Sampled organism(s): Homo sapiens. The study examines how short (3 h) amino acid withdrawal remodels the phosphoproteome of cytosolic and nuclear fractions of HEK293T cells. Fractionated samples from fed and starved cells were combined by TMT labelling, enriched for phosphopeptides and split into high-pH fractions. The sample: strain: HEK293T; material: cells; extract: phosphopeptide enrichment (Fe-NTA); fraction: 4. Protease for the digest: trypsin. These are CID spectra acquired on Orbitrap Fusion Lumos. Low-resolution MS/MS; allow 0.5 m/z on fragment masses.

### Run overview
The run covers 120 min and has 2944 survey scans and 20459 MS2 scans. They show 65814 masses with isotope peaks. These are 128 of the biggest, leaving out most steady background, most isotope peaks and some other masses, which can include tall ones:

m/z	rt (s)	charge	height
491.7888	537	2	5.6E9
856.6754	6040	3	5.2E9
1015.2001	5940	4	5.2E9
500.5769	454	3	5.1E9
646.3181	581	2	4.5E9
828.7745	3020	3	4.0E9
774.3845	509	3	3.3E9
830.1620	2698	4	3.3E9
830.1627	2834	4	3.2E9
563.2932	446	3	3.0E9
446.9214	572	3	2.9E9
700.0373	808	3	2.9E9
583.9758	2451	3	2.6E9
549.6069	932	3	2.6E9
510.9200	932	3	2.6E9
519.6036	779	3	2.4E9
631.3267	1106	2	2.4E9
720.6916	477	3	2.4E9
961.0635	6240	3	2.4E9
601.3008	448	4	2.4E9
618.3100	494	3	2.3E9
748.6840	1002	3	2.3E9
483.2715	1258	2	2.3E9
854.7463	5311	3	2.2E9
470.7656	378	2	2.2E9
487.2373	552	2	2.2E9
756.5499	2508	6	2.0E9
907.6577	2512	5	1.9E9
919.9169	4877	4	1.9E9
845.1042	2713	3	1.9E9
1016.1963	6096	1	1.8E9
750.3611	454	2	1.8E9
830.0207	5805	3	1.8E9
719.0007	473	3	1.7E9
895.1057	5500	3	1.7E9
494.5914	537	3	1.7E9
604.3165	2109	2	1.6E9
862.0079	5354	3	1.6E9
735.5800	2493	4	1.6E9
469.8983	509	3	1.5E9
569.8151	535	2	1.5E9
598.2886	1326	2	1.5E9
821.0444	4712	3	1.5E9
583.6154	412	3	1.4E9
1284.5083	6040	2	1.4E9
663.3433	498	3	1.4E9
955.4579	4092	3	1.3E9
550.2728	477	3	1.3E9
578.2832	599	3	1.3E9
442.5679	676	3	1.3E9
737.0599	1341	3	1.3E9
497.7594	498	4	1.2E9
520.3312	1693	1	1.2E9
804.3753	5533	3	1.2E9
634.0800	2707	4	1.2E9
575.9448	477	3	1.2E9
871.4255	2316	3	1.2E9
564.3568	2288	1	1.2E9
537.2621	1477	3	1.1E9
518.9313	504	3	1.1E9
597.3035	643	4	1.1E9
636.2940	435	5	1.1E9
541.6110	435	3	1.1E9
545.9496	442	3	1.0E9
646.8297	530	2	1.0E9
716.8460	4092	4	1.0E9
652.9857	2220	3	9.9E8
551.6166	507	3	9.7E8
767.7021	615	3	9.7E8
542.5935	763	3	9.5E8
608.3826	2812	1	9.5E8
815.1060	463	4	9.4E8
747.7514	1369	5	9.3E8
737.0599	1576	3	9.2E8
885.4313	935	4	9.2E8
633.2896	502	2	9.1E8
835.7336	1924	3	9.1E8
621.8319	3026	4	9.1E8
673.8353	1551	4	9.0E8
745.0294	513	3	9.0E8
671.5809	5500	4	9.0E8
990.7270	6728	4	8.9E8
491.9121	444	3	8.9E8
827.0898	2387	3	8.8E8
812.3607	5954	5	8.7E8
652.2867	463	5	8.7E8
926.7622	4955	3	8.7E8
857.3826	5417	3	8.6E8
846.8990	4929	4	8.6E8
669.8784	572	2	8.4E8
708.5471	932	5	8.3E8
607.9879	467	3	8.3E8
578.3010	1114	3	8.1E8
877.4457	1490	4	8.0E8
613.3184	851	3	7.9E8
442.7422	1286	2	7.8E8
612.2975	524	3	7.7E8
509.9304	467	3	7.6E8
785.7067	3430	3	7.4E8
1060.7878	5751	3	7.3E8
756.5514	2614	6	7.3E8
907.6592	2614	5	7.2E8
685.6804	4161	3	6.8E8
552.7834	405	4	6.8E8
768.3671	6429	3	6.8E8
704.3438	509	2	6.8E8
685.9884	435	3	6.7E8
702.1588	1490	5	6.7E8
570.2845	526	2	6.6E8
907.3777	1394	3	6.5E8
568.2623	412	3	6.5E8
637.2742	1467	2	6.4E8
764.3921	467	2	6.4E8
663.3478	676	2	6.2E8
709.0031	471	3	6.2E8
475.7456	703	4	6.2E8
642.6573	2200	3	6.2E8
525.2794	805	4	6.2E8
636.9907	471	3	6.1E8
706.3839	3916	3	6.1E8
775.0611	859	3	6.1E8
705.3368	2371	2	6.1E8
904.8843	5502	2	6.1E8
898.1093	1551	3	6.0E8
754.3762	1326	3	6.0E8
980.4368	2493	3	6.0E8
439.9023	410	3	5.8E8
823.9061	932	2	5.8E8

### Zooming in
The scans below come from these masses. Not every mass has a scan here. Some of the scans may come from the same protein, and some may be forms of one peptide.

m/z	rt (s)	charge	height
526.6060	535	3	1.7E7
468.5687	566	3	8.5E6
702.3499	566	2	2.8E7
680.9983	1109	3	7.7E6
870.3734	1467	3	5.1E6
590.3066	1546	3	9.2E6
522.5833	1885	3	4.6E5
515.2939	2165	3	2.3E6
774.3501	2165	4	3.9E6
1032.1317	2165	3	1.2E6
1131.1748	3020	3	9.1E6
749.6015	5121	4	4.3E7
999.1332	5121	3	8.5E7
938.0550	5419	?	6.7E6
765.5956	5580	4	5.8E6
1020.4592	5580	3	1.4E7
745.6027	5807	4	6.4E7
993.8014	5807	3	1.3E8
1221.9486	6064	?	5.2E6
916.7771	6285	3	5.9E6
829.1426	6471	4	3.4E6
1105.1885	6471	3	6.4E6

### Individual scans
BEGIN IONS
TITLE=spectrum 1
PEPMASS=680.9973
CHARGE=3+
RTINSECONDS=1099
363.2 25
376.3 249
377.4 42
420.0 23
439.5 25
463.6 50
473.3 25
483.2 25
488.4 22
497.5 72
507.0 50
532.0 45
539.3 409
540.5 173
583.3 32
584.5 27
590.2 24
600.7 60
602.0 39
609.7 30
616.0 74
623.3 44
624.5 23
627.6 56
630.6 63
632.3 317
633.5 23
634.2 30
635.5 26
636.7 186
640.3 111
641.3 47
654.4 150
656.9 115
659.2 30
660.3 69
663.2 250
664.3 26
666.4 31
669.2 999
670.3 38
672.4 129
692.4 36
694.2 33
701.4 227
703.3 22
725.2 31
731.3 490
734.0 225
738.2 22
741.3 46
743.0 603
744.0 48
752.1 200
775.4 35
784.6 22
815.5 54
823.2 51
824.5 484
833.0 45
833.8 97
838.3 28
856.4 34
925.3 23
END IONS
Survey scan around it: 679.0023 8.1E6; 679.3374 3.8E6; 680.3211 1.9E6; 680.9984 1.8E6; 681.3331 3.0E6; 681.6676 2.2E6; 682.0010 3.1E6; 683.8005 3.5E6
Identified fragments: 376.3 is y1+ | 377.4 is y1+ M+1 | 539.3 is y2+ | 640.3 is y3+ | 641.3 is y3+ M+1 | 701.4 is b11++ | 741.3 is y4+ | 743.0 is b12-H2O++ | 752.1 is b12++ | 823.2 is b5+ | 824.5 is b13-H2O++ | 856.4 is y5+
Leading candidate: [TMT6plex]-QLS[Phospho]GQSTSSDTTYK[TMT6plex]
Assignment confidence: toss-up
Next best: [TMT6plex]-QLSGQSTSS[Phospho]DTTYK[TMT6plex], long shot; [TMT6plex]-QLSGQSTS[Phospho]SDTTYK[TMT6plex], long shot; [TMT6plex]-QLSGQST[Phospho]SSDTTYK[TMT6plex], long shot
Too few site-determining ions to place the modification firmly.
Protein: Transcription factor 20 (TCF20, Q9UGU0)

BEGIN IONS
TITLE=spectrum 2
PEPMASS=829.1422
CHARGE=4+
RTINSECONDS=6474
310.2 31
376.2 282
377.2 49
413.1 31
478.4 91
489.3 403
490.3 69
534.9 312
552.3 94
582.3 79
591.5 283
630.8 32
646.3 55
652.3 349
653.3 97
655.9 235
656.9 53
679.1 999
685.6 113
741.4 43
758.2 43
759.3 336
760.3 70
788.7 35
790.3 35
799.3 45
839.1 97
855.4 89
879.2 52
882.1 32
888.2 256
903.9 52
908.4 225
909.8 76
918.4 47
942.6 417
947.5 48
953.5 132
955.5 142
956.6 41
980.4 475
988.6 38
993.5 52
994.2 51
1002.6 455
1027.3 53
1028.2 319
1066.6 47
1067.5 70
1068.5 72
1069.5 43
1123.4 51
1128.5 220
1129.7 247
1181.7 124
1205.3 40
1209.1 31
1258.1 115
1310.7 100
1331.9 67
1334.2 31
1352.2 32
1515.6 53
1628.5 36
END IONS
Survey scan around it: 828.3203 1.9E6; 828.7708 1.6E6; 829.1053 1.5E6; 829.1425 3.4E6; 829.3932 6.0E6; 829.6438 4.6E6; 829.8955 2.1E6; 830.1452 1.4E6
Identified fragments: 376.2 is y1+ | 377.2 is y1+ M+1 | 478.4 is b7++ | 489.3 is y2+ | 490.3 is y2+ M+1 | 534.9 is b8++ | 591.5 is b9++ | 646.3 is b4+ | 652.3 is y3+ | 653.3 is y3+ M+1 | 655.9 is b10++ | 685.6 is y9-H3PO4++ | 741.4 is b5-H2O+ | 759.3 is b5+ | 760.3 is b5+ M+1 | 953.5 is y13-H3PO4++ | 955.5 is b7+ | 956.6 is b7+ M+1 | 988.6 is b15++ | 993.5 is y13-H2O++ | 1002.6 is y13++ | 1068.5 is b8+ | 1069.5 is b8+ M+1 | 1123.4 is y15++ | 1181.7 is b9+ | 1209.1 is b19-H3PO4++ | 1258.1 is b19++ | 1310.7 is b10+
Leading candidate: [TMT6plex]-NTSNIPVILEPET[Phospho]EES[Phospho]ENEFYIK[TMT6plex]
Assignment confidence: near certain
Protein: Mis18-binding protein 1 (MIS18BP1, Q6P0N0)

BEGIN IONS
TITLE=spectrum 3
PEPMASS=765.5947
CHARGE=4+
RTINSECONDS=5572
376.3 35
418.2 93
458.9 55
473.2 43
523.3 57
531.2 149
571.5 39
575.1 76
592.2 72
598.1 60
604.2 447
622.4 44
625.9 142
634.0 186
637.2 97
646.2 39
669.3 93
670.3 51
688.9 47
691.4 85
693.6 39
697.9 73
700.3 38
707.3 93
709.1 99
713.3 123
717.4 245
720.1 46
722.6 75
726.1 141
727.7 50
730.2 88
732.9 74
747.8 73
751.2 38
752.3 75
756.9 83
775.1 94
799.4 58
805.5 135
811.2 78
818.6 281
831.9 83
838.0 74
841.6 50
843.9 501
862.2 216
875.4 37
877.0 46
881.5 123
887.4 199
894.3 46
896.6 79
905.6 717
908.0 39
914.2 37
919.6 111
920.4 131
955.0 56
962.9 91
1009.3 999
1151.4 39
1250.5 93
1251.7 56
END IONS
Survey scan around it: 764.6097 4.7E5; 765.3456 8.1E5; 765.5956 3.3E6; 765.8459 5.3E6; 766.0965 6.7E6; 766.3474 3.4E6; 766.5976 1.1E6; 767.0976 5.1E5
Identified fragments: 376.3 is y1+ | 418.2 is b3+ | 458.9 is y6++ | 523.3 is y2+ | 531.2 is b4+ | 604.2 is y14+++ | 625.9 is b10++ | 634.0 is y9++ | 637.2 is y15+++ | 646.2 is b5+ | 691.4 is y4+ | 707.3 is b13-H3PO4++ or y17+++ | 713.3 is b12++ | 717.4 is y10++ | 726.1 is y11-H3PO4++ | 775.1 is y11++ | 818.6 is y12++ | 843.9 is y20+++ | 862.2 is y13++ | 881.5 is y21+++ | 905.6 is y14++ | 955.0 is y15++ | 962.9 is y23+++ or y16-H3PO4++ | 1151.4 is b9+ | 1250.5 is b10+
Leading candidate: [Acetyl]-MEDLDQS[Phospho]PLVSSSDS[Phospho]PPRPQPAFK[TMT6plex]
Assignment confidence: near certain
Protein: Reticulon-4 (RTN4, Q9NQC3)

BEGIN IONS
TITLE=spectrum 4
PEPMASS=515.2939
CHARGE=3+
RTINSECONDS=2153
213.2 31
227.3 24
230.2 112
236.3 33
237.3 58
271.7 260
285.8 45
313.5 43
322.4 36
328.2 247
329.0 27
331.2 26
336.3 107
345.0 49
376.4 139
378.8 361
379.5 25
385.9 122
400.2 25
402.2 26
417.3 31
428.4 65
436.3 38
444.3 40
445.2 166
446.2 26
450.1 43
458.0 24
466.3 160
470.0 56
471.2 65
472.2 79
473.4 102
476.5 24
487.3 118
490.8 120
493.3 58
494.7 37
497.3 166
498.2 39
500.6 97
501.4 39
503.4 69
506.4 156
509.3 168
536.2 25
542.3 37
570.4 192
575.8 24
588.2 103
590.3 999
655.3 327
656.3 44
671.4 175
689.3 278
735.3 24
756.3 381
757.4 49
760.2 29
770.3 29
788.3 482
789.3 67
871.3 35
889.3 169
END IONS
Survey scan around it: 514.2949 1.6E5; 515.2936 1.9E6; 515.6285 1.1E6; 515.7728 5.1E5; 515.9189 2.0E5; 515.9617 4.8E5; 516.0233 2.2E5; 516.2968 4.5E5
Identified fragments: 271.7 is y3++ | 328.2 is y4++ | 331.2 is a1+ | 376.4 is y1+ | 378.8 is y5++ | 428.4 is y6++ | 445.2 is b6++ or a2+ | 473.4 is y2+ or b2+ | 509.3 is prec-H2O+++ | 542.3 is y3+ | 588.2 is b3+ | 655.3 is y4+ | 656.3 is y4+ M+1 | 671.4 is b4-H2O+ | 689.3 is b4+ | 756.3 is y5+ | 757.4 is y5+ M+1 | 788.3 is b5+ | 789.3 is b5+ M+1 | 889.3 is b6+
Leading candidate: [TMT6plex]-ENDTVTIS[Dehydrated]PK[TMT6plex]
Assignment confidence: very likely
Protein: Transcription factor 20 (TCF20, Q9UGU0)

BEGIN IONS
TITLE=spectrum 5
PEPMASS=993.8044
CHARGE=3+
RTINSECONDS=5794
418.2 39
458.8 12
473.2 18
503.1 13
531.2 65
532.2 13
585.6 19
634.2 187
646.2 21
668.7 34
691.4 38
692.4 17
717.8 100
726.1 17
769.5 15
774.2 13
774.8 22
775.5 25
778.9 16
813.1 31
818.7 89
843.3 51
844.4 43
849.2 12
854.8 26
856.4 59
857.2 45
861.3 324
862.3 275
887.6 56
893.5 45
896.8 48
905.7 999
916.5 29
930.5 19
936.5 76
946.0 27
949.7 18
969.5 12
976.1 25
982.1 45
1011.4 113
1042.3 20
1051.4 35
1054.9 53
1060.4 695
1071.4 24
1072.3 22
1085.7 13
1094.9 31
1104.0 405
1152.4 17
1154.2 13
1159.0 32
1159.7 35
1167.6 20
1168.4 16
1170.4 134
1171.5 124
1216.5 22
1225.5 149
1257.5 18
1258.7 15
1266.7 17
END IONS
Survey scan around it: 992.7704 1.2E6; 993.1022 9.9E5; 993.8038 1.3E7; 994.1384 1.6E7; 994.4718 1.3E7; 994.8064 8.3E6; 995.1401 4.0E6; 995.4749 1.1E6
Compared with scan 3, the neutral mass is about 79.96 Da lighter. Shared peaks include scan 3's b3+, b4+, b5+, y4+, y9++, y10++ and y12++. Shifted by that mass: scan 3's b9+ to 1071.4, b10+ to 1170.4.
Identified fragments: 418.2 is b3+ | 531.2 is b4+ | 532.2 is b4+ M+1 | 634.2 is y9++ | 646.2 is b5+ | 691.4 is y4+ | 692.4 is y4+ M+1 | 717.8 is y10++ | 813.1 is y13-H3PO4++ | 818.7 is y12++ | 843.3 is b7-H2O+ | 856.4 is y14-H3PO4++ | 861.3 is b7+ | 905.7 is b16++ or y14++ | 916.5 is y6+ | 1011.4 is y16++ | 1060.4 is y17++ | 1071.4 is b9+ | 1104.0 is y18++ | 1170.4 is b10+ | 1171.5 is b10+ M+1 | 1225.5 is y20++
Leading candidate: [Acetyl]-MEDLDQSPLVSSSDS[Phospho]PPRPQPAFK[TMT6plex]
Assignment confidence: near certain
Protein: Reticulon-4 (RTN4, Q9NQC3)

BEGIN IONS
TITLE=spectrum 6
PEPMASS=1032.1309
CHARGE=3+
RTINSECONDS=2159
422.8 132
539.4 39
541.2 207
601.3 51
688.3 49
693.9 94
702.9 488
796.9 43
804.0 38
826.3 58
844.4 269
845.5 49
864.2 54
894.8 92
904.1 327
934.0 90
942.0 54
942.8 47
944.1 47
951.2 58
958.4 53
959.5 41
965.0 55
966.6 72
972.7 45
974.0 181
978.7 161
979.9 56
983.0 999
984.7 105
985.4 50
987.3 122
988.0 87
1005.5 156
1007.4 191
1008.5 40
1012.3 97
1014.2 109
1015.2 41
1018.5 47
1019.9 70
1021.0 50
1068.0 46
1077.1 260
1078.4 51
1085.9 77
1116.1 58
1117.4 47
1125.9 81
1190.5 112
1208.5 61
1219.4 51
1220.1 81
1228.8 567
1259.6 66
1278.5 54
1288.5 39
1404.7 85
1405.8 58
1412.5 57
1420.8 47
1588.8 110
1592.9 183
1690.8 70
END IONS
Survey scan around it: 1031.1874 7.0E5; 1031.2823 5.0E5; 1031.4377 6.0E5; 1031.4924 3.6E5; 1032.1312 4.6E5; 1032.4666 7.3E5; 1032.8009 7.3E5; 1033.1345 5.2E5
Identified fragments: 422.8 is y7++ | 541.2 is b4-H3PO4+ | 601.3 is y5+ | 688.3 is b12++ | 702.9 is y12++ | 796.9 is b15-H3PO4++ | 804.0 is y14++ | 844.4 is y7+ | 845.5 is y7+ M+1 | 864.2 is b7+ | 894.8 is y16-H2O++ | 904.1 is y16++ | 1018.5 is b9-H2O+ | 1019.9 is b19-H3PO4++ | 1077.1 is b20-H3PO4++ | 1116.1 is y20++ | 1125.9 is b20++ | 1190.5 is b11-H3PO4+ | 1228.8 is y23++ | 1288.5 is b11+ | 1404.7 is y12+ or y26++ | 1588.8 is y14-H2O+ | 1690.8 is b15+
Leading candidate: [TMT6plex]-GNAS[Phospho]PGAATHDSLSDYGPQDSRPTPMR
Assignment confidence: very likely
Protein: Transcription factor 20 (TCF20, Q9UGU0)

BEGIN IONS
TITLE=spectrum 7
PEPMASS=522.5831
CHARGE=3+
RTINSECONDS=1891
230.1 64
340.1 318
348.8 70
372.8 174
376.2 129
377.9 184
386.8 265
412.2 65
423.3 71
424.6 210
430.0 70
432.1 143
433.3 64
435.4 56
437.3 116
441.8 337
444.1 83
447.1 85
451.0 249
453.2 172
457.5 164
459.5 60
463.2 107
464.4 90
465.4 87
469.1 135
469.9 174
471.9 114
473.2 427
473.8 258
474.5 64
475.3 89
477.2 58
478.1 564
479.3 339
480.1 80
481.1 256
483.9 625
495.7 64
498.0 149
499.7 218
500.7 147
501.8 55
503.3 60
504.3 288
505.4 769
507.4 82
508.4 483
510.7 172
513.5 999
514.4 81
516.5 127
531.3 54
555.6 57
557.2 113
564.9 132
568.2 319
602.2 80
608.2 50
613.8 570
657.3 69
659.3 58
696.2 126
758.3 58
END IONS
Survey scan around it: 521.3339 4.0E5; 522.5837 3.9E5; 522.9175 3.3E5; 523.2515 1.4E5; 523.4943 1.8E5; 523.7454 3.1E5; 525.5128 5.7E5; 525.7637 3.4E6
Identified fragments: 340.1 is y3+ | 348.8 is y6++ | 386.8 is b6-H3PO4++ | 451.0 is b7-H3PO4++ | 453.2 is y4+ | 499.7 is b7++ | 503.3 is a3+ | 508.4 is b8-H3PO4++ | 531.3 is b3+ | 557.2 is b8++ | 564.9 is b9-H3PO4++ | 568.2 is y5+ | 602.2 is b4+ | 608.2 is b10-H3PO4++ | 613.8 is b9++ | 696.2 is y6+
Leading candidate: [TMT6plex]-TLSAS[Phospho]TQDLSPH
Assignment confidence: likely
Next best: [TMT6plex]-TLSAST[Phospho]QDLSPH, long shot
Too few site-determining ions to place the modification firmly.
Protein: Kinesin light chain 3 (KLC3, Q6P597)

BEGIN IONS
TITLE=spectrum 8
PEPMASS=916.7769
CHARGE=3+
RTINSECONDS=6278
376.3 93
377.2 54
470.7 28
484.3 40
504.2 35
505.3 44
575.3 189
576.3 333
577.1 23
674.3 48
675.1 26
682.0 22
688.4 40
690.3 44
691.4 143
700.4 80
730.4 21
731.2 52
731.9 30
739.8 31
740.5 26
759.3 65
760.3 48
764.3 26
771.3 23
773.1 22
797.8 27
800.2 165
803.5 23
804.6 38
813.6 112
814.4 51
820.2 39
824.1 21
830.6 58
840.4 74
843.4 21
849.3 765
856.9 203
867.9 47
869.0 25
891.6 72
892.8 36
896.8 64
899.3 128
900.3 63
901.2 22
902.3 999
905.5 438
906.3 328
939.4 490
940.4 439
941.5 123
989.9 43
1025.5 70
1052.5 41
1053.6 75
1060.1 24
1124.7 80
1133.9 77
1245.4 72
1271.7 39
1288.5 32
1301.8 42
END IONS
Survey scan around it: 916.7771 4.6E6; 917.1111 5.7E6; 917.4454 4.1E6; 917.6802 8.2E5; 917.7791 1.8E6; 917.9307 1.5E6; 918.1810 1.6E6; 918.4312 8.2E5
Identified fragments: 484.3 is y4+ | 674.3 is b5+ | 675.1 is b5+ M+1 | 700.4 is y6+ | 739.8 is b11++ | 764.3 is b12-H3PO4++ | 771.3 is y7+ | 800.2 is b13-H3PO4++ | 813.6 is b12++ | 849.3 is b13++ | 856.9 is b14-H3PO4++ | 939.4 is y9+ | 1052.5 is y10+
Leading candidate: [TMT6plex]-RGSSGS[Phospho]VDET[Phospho]LFALPAASEPVIR
Assignment confidence: long shot
Next best: [TMT6plex]-RGS[Phospho]SGSVDET[Phospho]LFALPAASEPVIR, long shot; [TMT6plex]-RGSS[Phospho]GSVDET[Phospho]LFALPAASEPVIR, long shot; [TMT6plex]-RGS[Phospho]SGS[Phospho]VDETLFALPAASEPVIR, long shot
Too few site-determining ions to place the modification firmly.
Protein: Reticulon-4 (RTN4, Q9NQC3), if the peptide is right

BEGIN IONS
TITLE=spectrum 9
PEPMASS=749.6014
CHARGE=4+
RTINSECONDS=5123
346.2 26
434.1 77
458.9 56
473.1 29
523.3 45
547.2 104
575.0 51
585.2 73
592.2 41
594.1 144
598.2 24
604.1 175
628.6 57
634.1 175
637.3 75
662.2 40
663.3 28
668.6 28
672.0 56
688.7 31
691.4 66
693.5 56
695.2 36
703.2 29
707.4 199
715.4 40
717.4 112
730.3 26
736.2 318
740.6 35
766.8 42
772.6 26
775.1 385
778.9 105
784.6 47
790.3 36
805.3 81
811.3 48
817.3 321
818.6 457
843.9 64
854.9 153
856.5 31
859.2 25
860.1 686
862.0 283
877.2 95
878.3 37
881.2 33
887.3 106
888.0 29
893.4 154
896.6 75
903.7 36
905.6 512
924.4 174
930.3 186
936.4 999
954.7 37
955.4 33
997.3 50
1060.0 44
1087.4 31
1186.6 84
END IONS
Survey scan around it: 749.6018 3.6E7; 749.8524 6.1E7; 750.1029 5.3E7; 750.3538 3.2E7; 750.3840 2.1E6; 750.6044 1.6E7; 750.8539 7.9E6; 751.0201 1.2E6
Compared with scan 5, this peptide measures about 15.99 Da heavier. Recurring here: scan 5's y4+, y9++, y10++, y12++ and y17++. Moved by the same mass: that scan's b3+ to 434.1, b4+ to 547.2, b5+ to 662.2, b7+ to 877.2, b9+ to 1087.4.
Identified fragments: 434.1 is b3+ | 523.3 is y2+ | 547.2 is b4+ | 594.1 is b10++ or y3+ | 604.1 is y14+++ | 634.1 is y9++ | 662.2 is b5+ | 691.4 is y4+ | 707.4 is y17+++ | 717.4 is y10++ | 736.2 is y18+++ | 775.1 is y11++ | 778.9 is y19+++ | 790.3 is b6+ | 817.3 is y20+++ | 818.6 is y12++ | 854.9 is y21+++ | 862.0 is y13++ | 877.2 is b7+ | 878.3 is b7+ M+1 | 887.3 is y22-H2O+++ | 893.4 is y22+++ | 905.6 is y14++ | 936.4 is y23+++ | 1060.0 is y17++ | 1087.4 is b9+ | 1186.6 is b10+
Leading candidate: [Acetyl]-M[Oxidation]EDLDQSPLVSSSDS[Phospho]PPRPQPAFK[TMT6plex]
Assignment confidence: near certain
Protein: Reticulon-4 (RTN4, Q9NQC3)

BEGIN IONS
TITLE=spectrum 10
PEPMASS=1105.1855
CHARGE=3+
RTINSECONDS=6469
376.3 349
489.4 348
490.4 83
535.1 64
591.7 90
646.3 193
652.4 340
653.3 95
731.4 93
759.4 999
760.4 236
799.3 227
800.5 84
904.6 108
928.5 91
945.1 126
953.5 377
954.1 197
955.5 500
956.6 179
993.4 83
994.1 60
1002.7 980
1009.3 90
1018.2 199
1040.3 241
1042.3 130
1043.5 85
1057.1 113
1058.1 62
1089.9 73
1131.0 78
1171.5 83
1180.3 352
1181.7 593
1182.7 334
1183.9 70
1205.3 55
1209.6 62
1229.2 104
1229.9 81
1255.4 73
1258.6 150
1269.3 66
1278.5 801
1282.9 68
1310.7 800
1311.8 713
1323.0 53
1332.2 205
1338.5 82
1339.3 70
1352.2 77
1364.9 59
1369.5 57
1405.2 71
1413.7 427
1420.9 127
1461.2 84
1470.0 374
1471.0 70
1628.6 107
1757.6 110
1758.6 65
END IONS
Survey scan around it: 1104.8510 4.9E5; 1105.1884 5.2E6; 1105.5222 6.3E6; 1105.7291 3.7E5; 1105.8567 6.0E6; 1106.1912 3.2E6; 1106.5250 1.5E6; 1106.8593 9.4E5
The same neutral mass as scan 2, in a different charge state and at about the same time. Recurring here: scan 2's b5+, b7+, b9+, b10+, y1+, y2+, y3+ and y13++.
Identified fragments: 376.3 is y1+ | 489.4 is y2+ | 490.4 is y2+ M+1 | 646.3 is b4+ | 652.4 is y3+ | 653.3 is y3+ M+1 | 731.4 is a5+ | 759.4 is b5+ | 760.4 is b5+ M+1 | 799.3 is y4+ or y10++ | 928.5 is y5+ | 954.1 is y12++ | 955.5 is b7+ | 956.6 is b7+ M+1 | 993.4 is y13-H2O++ | 1002.7 is y13++ | 1018.2 is y14-H3PO4++ | 1131.0 is y16-H3PO4++ | 1171.5 is y7+ | 1180.3 is y16++ | 1181.7 is b9+ | 1182.7 is b9+ M+1 | 1229.2 is y18-H3PO4++ | 1229.9 is y17++ | 1278.5 is y18++ | 1310.7 is b10+ | 1311.8 is b10+ M+1 | 1338.5 is y8+ | 1339.3 is y8+ M+1 | 1369.5 is y9-H3PO4+ | 1420.9 is b22-H3PO4++ | 1470.0 is b22++
Leading candidate: [TMT6plex]-NTSNIPVILEPET[Phospho]EES[Phospho]ENEFYIK[TMT6plex]
Assignment confidence: near certain
Protein: Mis18-binding protein 1 (MIS18BP1, Q6P0N0)

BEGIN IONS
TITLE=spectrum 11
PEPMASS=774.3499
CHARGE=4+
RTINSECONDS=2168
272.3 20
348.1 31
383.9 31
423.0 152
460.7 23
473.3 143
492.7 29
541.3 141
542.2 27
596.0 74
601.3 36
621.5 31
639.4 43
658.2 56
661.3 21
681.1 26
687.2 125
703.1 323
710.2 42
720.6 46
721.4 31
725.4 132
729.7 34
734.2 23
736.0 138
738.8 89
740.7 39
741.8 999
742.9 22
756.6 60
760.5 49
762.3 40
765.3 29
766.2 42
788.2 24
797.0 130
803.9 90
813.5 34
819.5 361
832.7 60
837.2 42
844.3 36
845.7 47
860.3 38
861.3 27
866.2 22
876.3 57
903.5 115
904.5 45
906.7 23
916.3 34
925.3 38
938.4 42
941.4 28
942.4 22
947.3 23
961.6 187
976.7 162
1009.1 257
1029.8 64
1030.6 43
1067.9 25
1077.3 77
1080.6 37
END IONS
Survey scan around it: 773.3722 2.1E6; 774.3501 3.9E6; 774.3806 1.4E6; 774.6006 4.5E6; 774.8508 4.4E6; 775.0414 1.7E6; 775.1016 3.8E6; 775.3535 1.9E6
The same neutral mass as scan 6, at another charge and at about the same time. Recurring here: that scan's y5+, y7+, y7++, y12++ and y14++.
Identified fragments: 423.0 is y7++ | 541.3 is b4-H3PO4+ | 542.2 is b4-H3PO4+ M+1 | 596.0 is b11-H3PO4++ | 601.3 is y5+ | 687.2 is y18+++ | 703.1 is y12++ | 736.0 is b13-H2O++ | 760.5 is y13++ | 797.0 is b15-H3PO4++ | 803.9 is y14++ | 819.5 is y23+++ | 844.3 is y7+ | 961.6 is y17++ | 1077.3 is b20-H3PO4++ | 1080.6 is y19++
Leading candidate: [TMT6plex]-GNAS[Phospho]PGAATHDSLSDYGPQDSRPTPMR
Assignment confidence: near certain
Protein: Transcription factor 20 (TCF20, Q9UGU0)

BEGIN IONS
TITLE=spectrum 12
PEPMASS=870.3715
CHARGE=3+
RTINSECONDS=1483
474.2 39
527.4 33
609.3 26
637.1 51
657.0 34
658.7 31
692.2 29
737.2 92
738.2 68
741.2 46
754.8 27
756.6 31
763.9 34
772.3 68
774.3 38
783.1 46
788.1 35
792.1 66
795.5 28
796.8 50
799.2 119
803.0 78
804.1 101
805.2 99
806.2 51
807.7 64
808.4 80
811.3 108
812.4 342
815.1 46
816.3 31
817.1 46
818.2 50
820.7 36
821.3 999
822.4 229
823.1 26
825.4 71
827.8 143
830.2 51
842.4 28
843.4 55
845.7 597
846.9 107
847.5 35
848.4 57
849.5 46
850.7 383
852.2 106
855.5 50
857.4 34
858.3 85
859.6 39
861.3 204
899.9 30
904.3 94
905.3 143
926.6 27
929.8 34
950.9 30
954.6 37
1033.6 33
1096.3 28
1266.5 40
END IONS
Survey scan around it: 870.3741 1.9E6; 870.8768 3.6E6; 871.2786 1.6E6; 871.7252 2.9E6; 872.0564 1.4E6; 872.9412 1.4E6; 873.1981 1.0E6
Identified fragments: no ion series assigned
Leading candidate: not identified

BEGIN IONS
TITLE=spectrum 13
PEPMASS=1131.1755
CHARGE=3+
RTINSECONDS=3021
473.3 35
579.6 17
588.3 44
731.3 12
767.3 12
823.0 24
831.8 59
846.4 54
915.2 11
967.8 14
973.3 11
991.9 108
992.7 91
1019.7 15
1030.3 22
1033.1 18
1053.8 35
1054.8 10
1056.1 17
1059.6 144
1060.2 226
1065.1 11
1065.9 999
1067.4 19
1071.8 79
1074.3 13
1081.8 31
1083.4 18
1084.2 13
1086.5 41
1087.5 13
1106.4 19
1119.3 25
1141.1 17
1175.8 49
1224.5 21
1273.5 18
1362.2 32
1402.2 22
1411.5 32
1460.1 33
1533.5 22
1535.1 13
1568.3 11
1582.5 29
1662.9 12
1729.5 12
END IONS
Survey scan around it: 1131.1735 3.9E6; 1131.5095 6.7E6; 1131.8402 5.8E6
Identified fragments: no ion series assigned
Leading candidate: no confident match

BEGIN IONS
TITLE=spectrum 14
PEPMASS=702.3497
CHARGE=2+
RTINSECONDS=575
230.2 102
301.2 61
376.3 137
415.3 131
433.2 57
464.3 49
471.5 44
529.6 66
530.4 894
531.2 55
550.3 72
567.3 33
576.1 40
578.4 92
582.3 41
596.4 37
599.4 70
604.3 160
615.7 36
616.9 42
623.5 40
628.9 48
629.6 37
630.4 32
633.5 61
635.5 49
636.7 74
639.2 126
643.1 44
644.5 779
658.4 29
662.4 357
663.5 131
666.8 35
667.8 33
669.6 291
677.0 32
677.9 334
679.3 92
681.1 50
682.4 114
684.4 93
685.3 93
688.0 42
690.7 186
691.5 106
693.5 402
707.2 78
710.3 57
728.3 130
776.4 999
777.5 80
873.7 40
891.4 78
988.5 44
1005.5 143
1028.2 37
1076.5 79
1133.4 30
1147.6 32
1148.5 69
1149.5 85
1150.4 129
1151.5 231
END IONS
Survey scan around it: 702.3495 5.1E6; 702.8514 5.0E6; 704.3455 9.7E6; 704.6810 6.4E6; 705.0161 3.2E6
Identified fragments: 301.2 is b1+ | 376.3 is y1+ | 415.3 is b2+ | 433.2 is y2+ | 530.4 is y3+ | 531.2 is y3+ M+1 | 550.3 is a3+ | 578.4 is b3+ | 599.4 is y4-H3PO4+ | 679.3 is y4-H2O+ or a4+ | 693.5 is prec-H2O++ | 707.2 is b4+ | 776.4 is b5-H3PO4+ | 777.5 is b5-H3PO4+ M+1 | 891.4 is y6-H3PO4+ | 1005.5 is y7-H3PO4+
Leading candidate: [TMT6plex]-ANYES[Phospho]PGK[TMT6plex]
Assignment confidence: near certain
Protein: Mis18-binding protein 1 (MIS18BP1, Q6P0N0)

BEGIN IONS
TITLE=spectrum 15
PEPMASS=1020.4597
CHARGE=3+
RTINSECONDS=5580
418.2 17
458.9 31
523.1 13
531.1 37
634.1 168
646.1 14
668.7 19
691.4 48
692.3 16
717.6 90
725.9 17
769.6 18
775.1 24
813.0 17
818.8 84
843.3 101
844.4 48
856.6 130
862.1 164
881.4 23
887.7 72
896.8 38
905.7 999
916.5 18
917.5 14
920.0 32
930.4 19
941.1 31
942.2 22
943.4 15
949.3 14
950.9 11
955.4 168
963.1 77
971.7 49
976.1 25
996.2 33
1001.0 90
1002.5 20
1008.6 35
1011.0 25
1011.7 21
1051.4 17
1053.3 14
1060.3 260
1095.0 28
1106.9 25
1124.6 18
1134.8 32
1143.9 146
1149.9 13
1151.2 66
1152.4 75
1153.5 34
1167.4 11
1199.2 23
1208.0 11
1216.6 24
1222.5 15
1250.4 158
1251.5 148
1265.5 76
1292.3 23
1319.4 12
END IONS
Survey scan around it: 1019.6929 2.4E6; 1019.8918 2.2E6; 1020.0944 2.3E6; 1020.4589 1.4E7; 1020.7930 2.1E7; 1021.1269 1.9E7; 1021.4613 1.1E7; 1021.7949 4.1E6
Same neutral mass as scan 3, at another charge and at about the same time. The peaks in common include that scan's y6++, y9++, y10++, y11++, y12++, y13++, y14++ and y15++.
Identified fragments: 458.9 is y6++ | 531.1 is b4+ | 634.1 is y9++ | 691.4 is y4+ | 692.3 is y4+ M+1 | 717.6 is y10++ | 775.1 is y11++ | 818.8 is y12++ | 843.3 is b7-H3PO4+ | 844.4 is b7-H3PO4+ M+1 | 856.6 is y14-H3PO4++ | 862.1 is y13++ | 905.7 is y14++ | 941.1 is b7+ | 942.2 is b7+ M+1 | 955.4 is y15++ | 1002.5 is y16-H2O++ | 1011.0 is y17-H3PO4++ | 1060.3 is y17++ | 1143.9 is y18++ | 1152.4 is b10-H3PO4+ | 1153.5 is b10-H3PO4+ M+1 | 1250.4 is b10+ | 1251.5 is b10+ M+1
Leading candidate: [Acetyl]-MEDLDQS[Phospho]PLVSSSDS[Phospho]PPRPQPAFK[TMT6plex]
Assignment confidence: near certain
Protein: Reticulon-4 (RTN4, Q9NQC3)

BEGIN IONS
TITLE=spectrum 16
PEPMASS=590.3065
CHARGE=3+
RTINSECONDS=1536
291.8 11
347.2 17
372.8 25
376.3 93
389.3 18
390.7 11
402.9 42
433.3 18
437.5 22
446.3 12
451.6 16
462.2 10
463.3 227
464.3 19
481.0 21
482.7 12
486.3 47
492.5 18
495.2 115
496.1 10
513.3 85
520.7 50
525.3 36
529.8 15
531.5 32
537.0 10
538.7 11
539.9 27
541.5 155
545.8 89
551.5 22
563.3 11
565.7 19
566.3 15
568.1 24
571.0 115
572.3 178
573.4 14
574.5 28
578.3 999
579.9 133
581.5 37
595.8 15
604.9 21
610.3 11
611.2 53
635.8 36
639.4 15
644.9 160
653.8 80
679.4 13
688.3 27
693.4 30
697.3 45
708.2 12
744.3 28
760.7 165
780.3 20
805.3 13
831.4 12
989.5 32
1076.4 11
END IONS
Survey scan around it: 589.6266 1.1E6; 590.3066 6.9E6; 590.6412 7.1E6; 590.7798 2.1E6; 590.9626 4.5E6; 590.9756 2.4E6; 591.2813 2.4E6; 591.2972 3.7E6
Identified fragments: 376.3 is y1+ | 402.9 is b6-H3PO4++ | 463.3 is y2+ | 464.3 is y2+ M+1 | 486.3 is b7-H2O++ | 495.2 is b7++ | 513.3 is b3-H3PO4+ | 531.5 is y8++ | 571.0 is y9-H2O++ | 579.9 is y9++ | 604.9 is b10-H3PO4++ | 611.2 is b3+ | 644.9 is b10-H2O++ | 653.8 is b10++ | 688.3 is b11-H2O++ | 693.4 is y4+ | 697.3 is b11++ | 989.5 is b7+
Leading candidate: [TMT6plex]-SLT[Phospho]PPPSSTESK[TMT6plex]
Assignment confidence: toss-up
Next best: [TMT6plex]-S[Phospho]LTPPPSSTESK[TMT6plex], toss-up
Too few site-determining ions to place the modification firmly.
Protein: Transcription factor 20 (TCF20, Q9UGU0)

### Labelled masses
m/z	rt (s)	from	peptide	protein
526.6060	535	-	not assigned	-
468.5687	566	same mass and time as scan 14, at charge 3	[TMT6plex]-ANYES[Phospho]PGK[TMT6plex]	MIS18BP1
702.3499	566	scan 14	[TMT6plex]-ANYES[Phospho]PGK[TMT6plex]	MIS18BP1
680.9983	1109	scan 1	[TMT6plex]-QLS[Phospho]GQSTSSDTTYK[TMT6plex] (site uncertain)	TCF20
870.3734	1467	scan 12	not assigned	-
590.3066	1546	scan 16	[TMT6plex]-SLT[Phospho]PPPSSTESK[TMT6plex] (site uncertain)	TCF20
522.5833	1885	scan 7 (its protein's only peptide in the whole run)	[TMT6plex]-TLSAS[Phospho]TQDLSPH (site uncertain)	KLC3 (rests on one peptide)
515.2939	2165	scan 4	[TMT6plex]-ENDTVTIS[Dehydrated]PK[TMT6plex]	TCF20
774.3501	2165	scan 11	[TMT6plex]-GNAS[Phospho]PGAATHDSLSDYGPQDSRPTPMR	TCF20
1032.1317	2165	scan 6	[TMT6plex]-GNAS[Phospho]PGAATHDSLSDYGPQDSRPTPMR	TCF20
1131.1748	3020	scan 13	not assigned	-
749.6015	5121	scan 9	[Acetyl]-M[Oxidation]EDLDQSPLVSSSDS[Phospho]PPRPQPAFK[TMT6plex]	RTN4
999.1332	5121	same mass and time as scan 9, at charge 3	[Acetyl]-M[Oxidation]EDLDQSPLVSSSDS[Phospho]PPRPQPAFK[TMT6plex]	RTN4
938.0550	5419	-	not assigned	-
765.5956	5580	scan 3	[Acetyl]-MEDLDQS[Phospho]PLVSSSDS[Phospho]PPRPQPAFK[TMT6plex]	RTN4
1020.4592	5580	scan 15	[Acetyl]-MEDLDQS[Phospho]PLVSSSDS[Phospho]PPRPQPAFK[TMT6plex]	RTN4
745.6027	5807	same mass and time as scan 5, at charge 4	[Acetyl]-MEDLDQSPLVSSSDS[Phospho]PPRPQPAFK[TMT6plex]	RTN4
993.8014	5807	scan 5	[Acetyl]-MEDLDQSPLVSSSDS[Phospho]PPRPQPAFK[TMT6plex]	RTN4
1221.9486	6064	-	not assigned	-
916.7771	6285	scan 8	[TMT6plex]-RGSSGS[Phospho]VDET[Phospho]LFALPAASEPVIR (only a guess)	RTN4, if the peptide is right
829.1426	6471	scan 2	[TMT6plex]-NTSNIPVILEPET[Phospho]EES[Phospho]ENEFYIK[TMT6plex]	MIS18BP1
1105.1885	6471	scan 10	[TMT6plex]-NTSNIPVILEPET[Phospho]EES[Phospho]ENEFYIK[TMT6plex]	MIS18BP1

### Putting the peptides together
- Scans 1, 4, 6, 11 and 16: 4 peptides of Transcription factor 20 (TCF20, Q9UGU0). These scans cover residues 536-549, 963-989, 1515-1524 and 1669-1680 of its 1960 residues.
- Scans 2, 10 and 14: 2 peptides of Mis18-binding protein 1 (MIS18BP1, Q6P0N0). These scans cover residues 106-113 and 809-831 of its 1132 residues.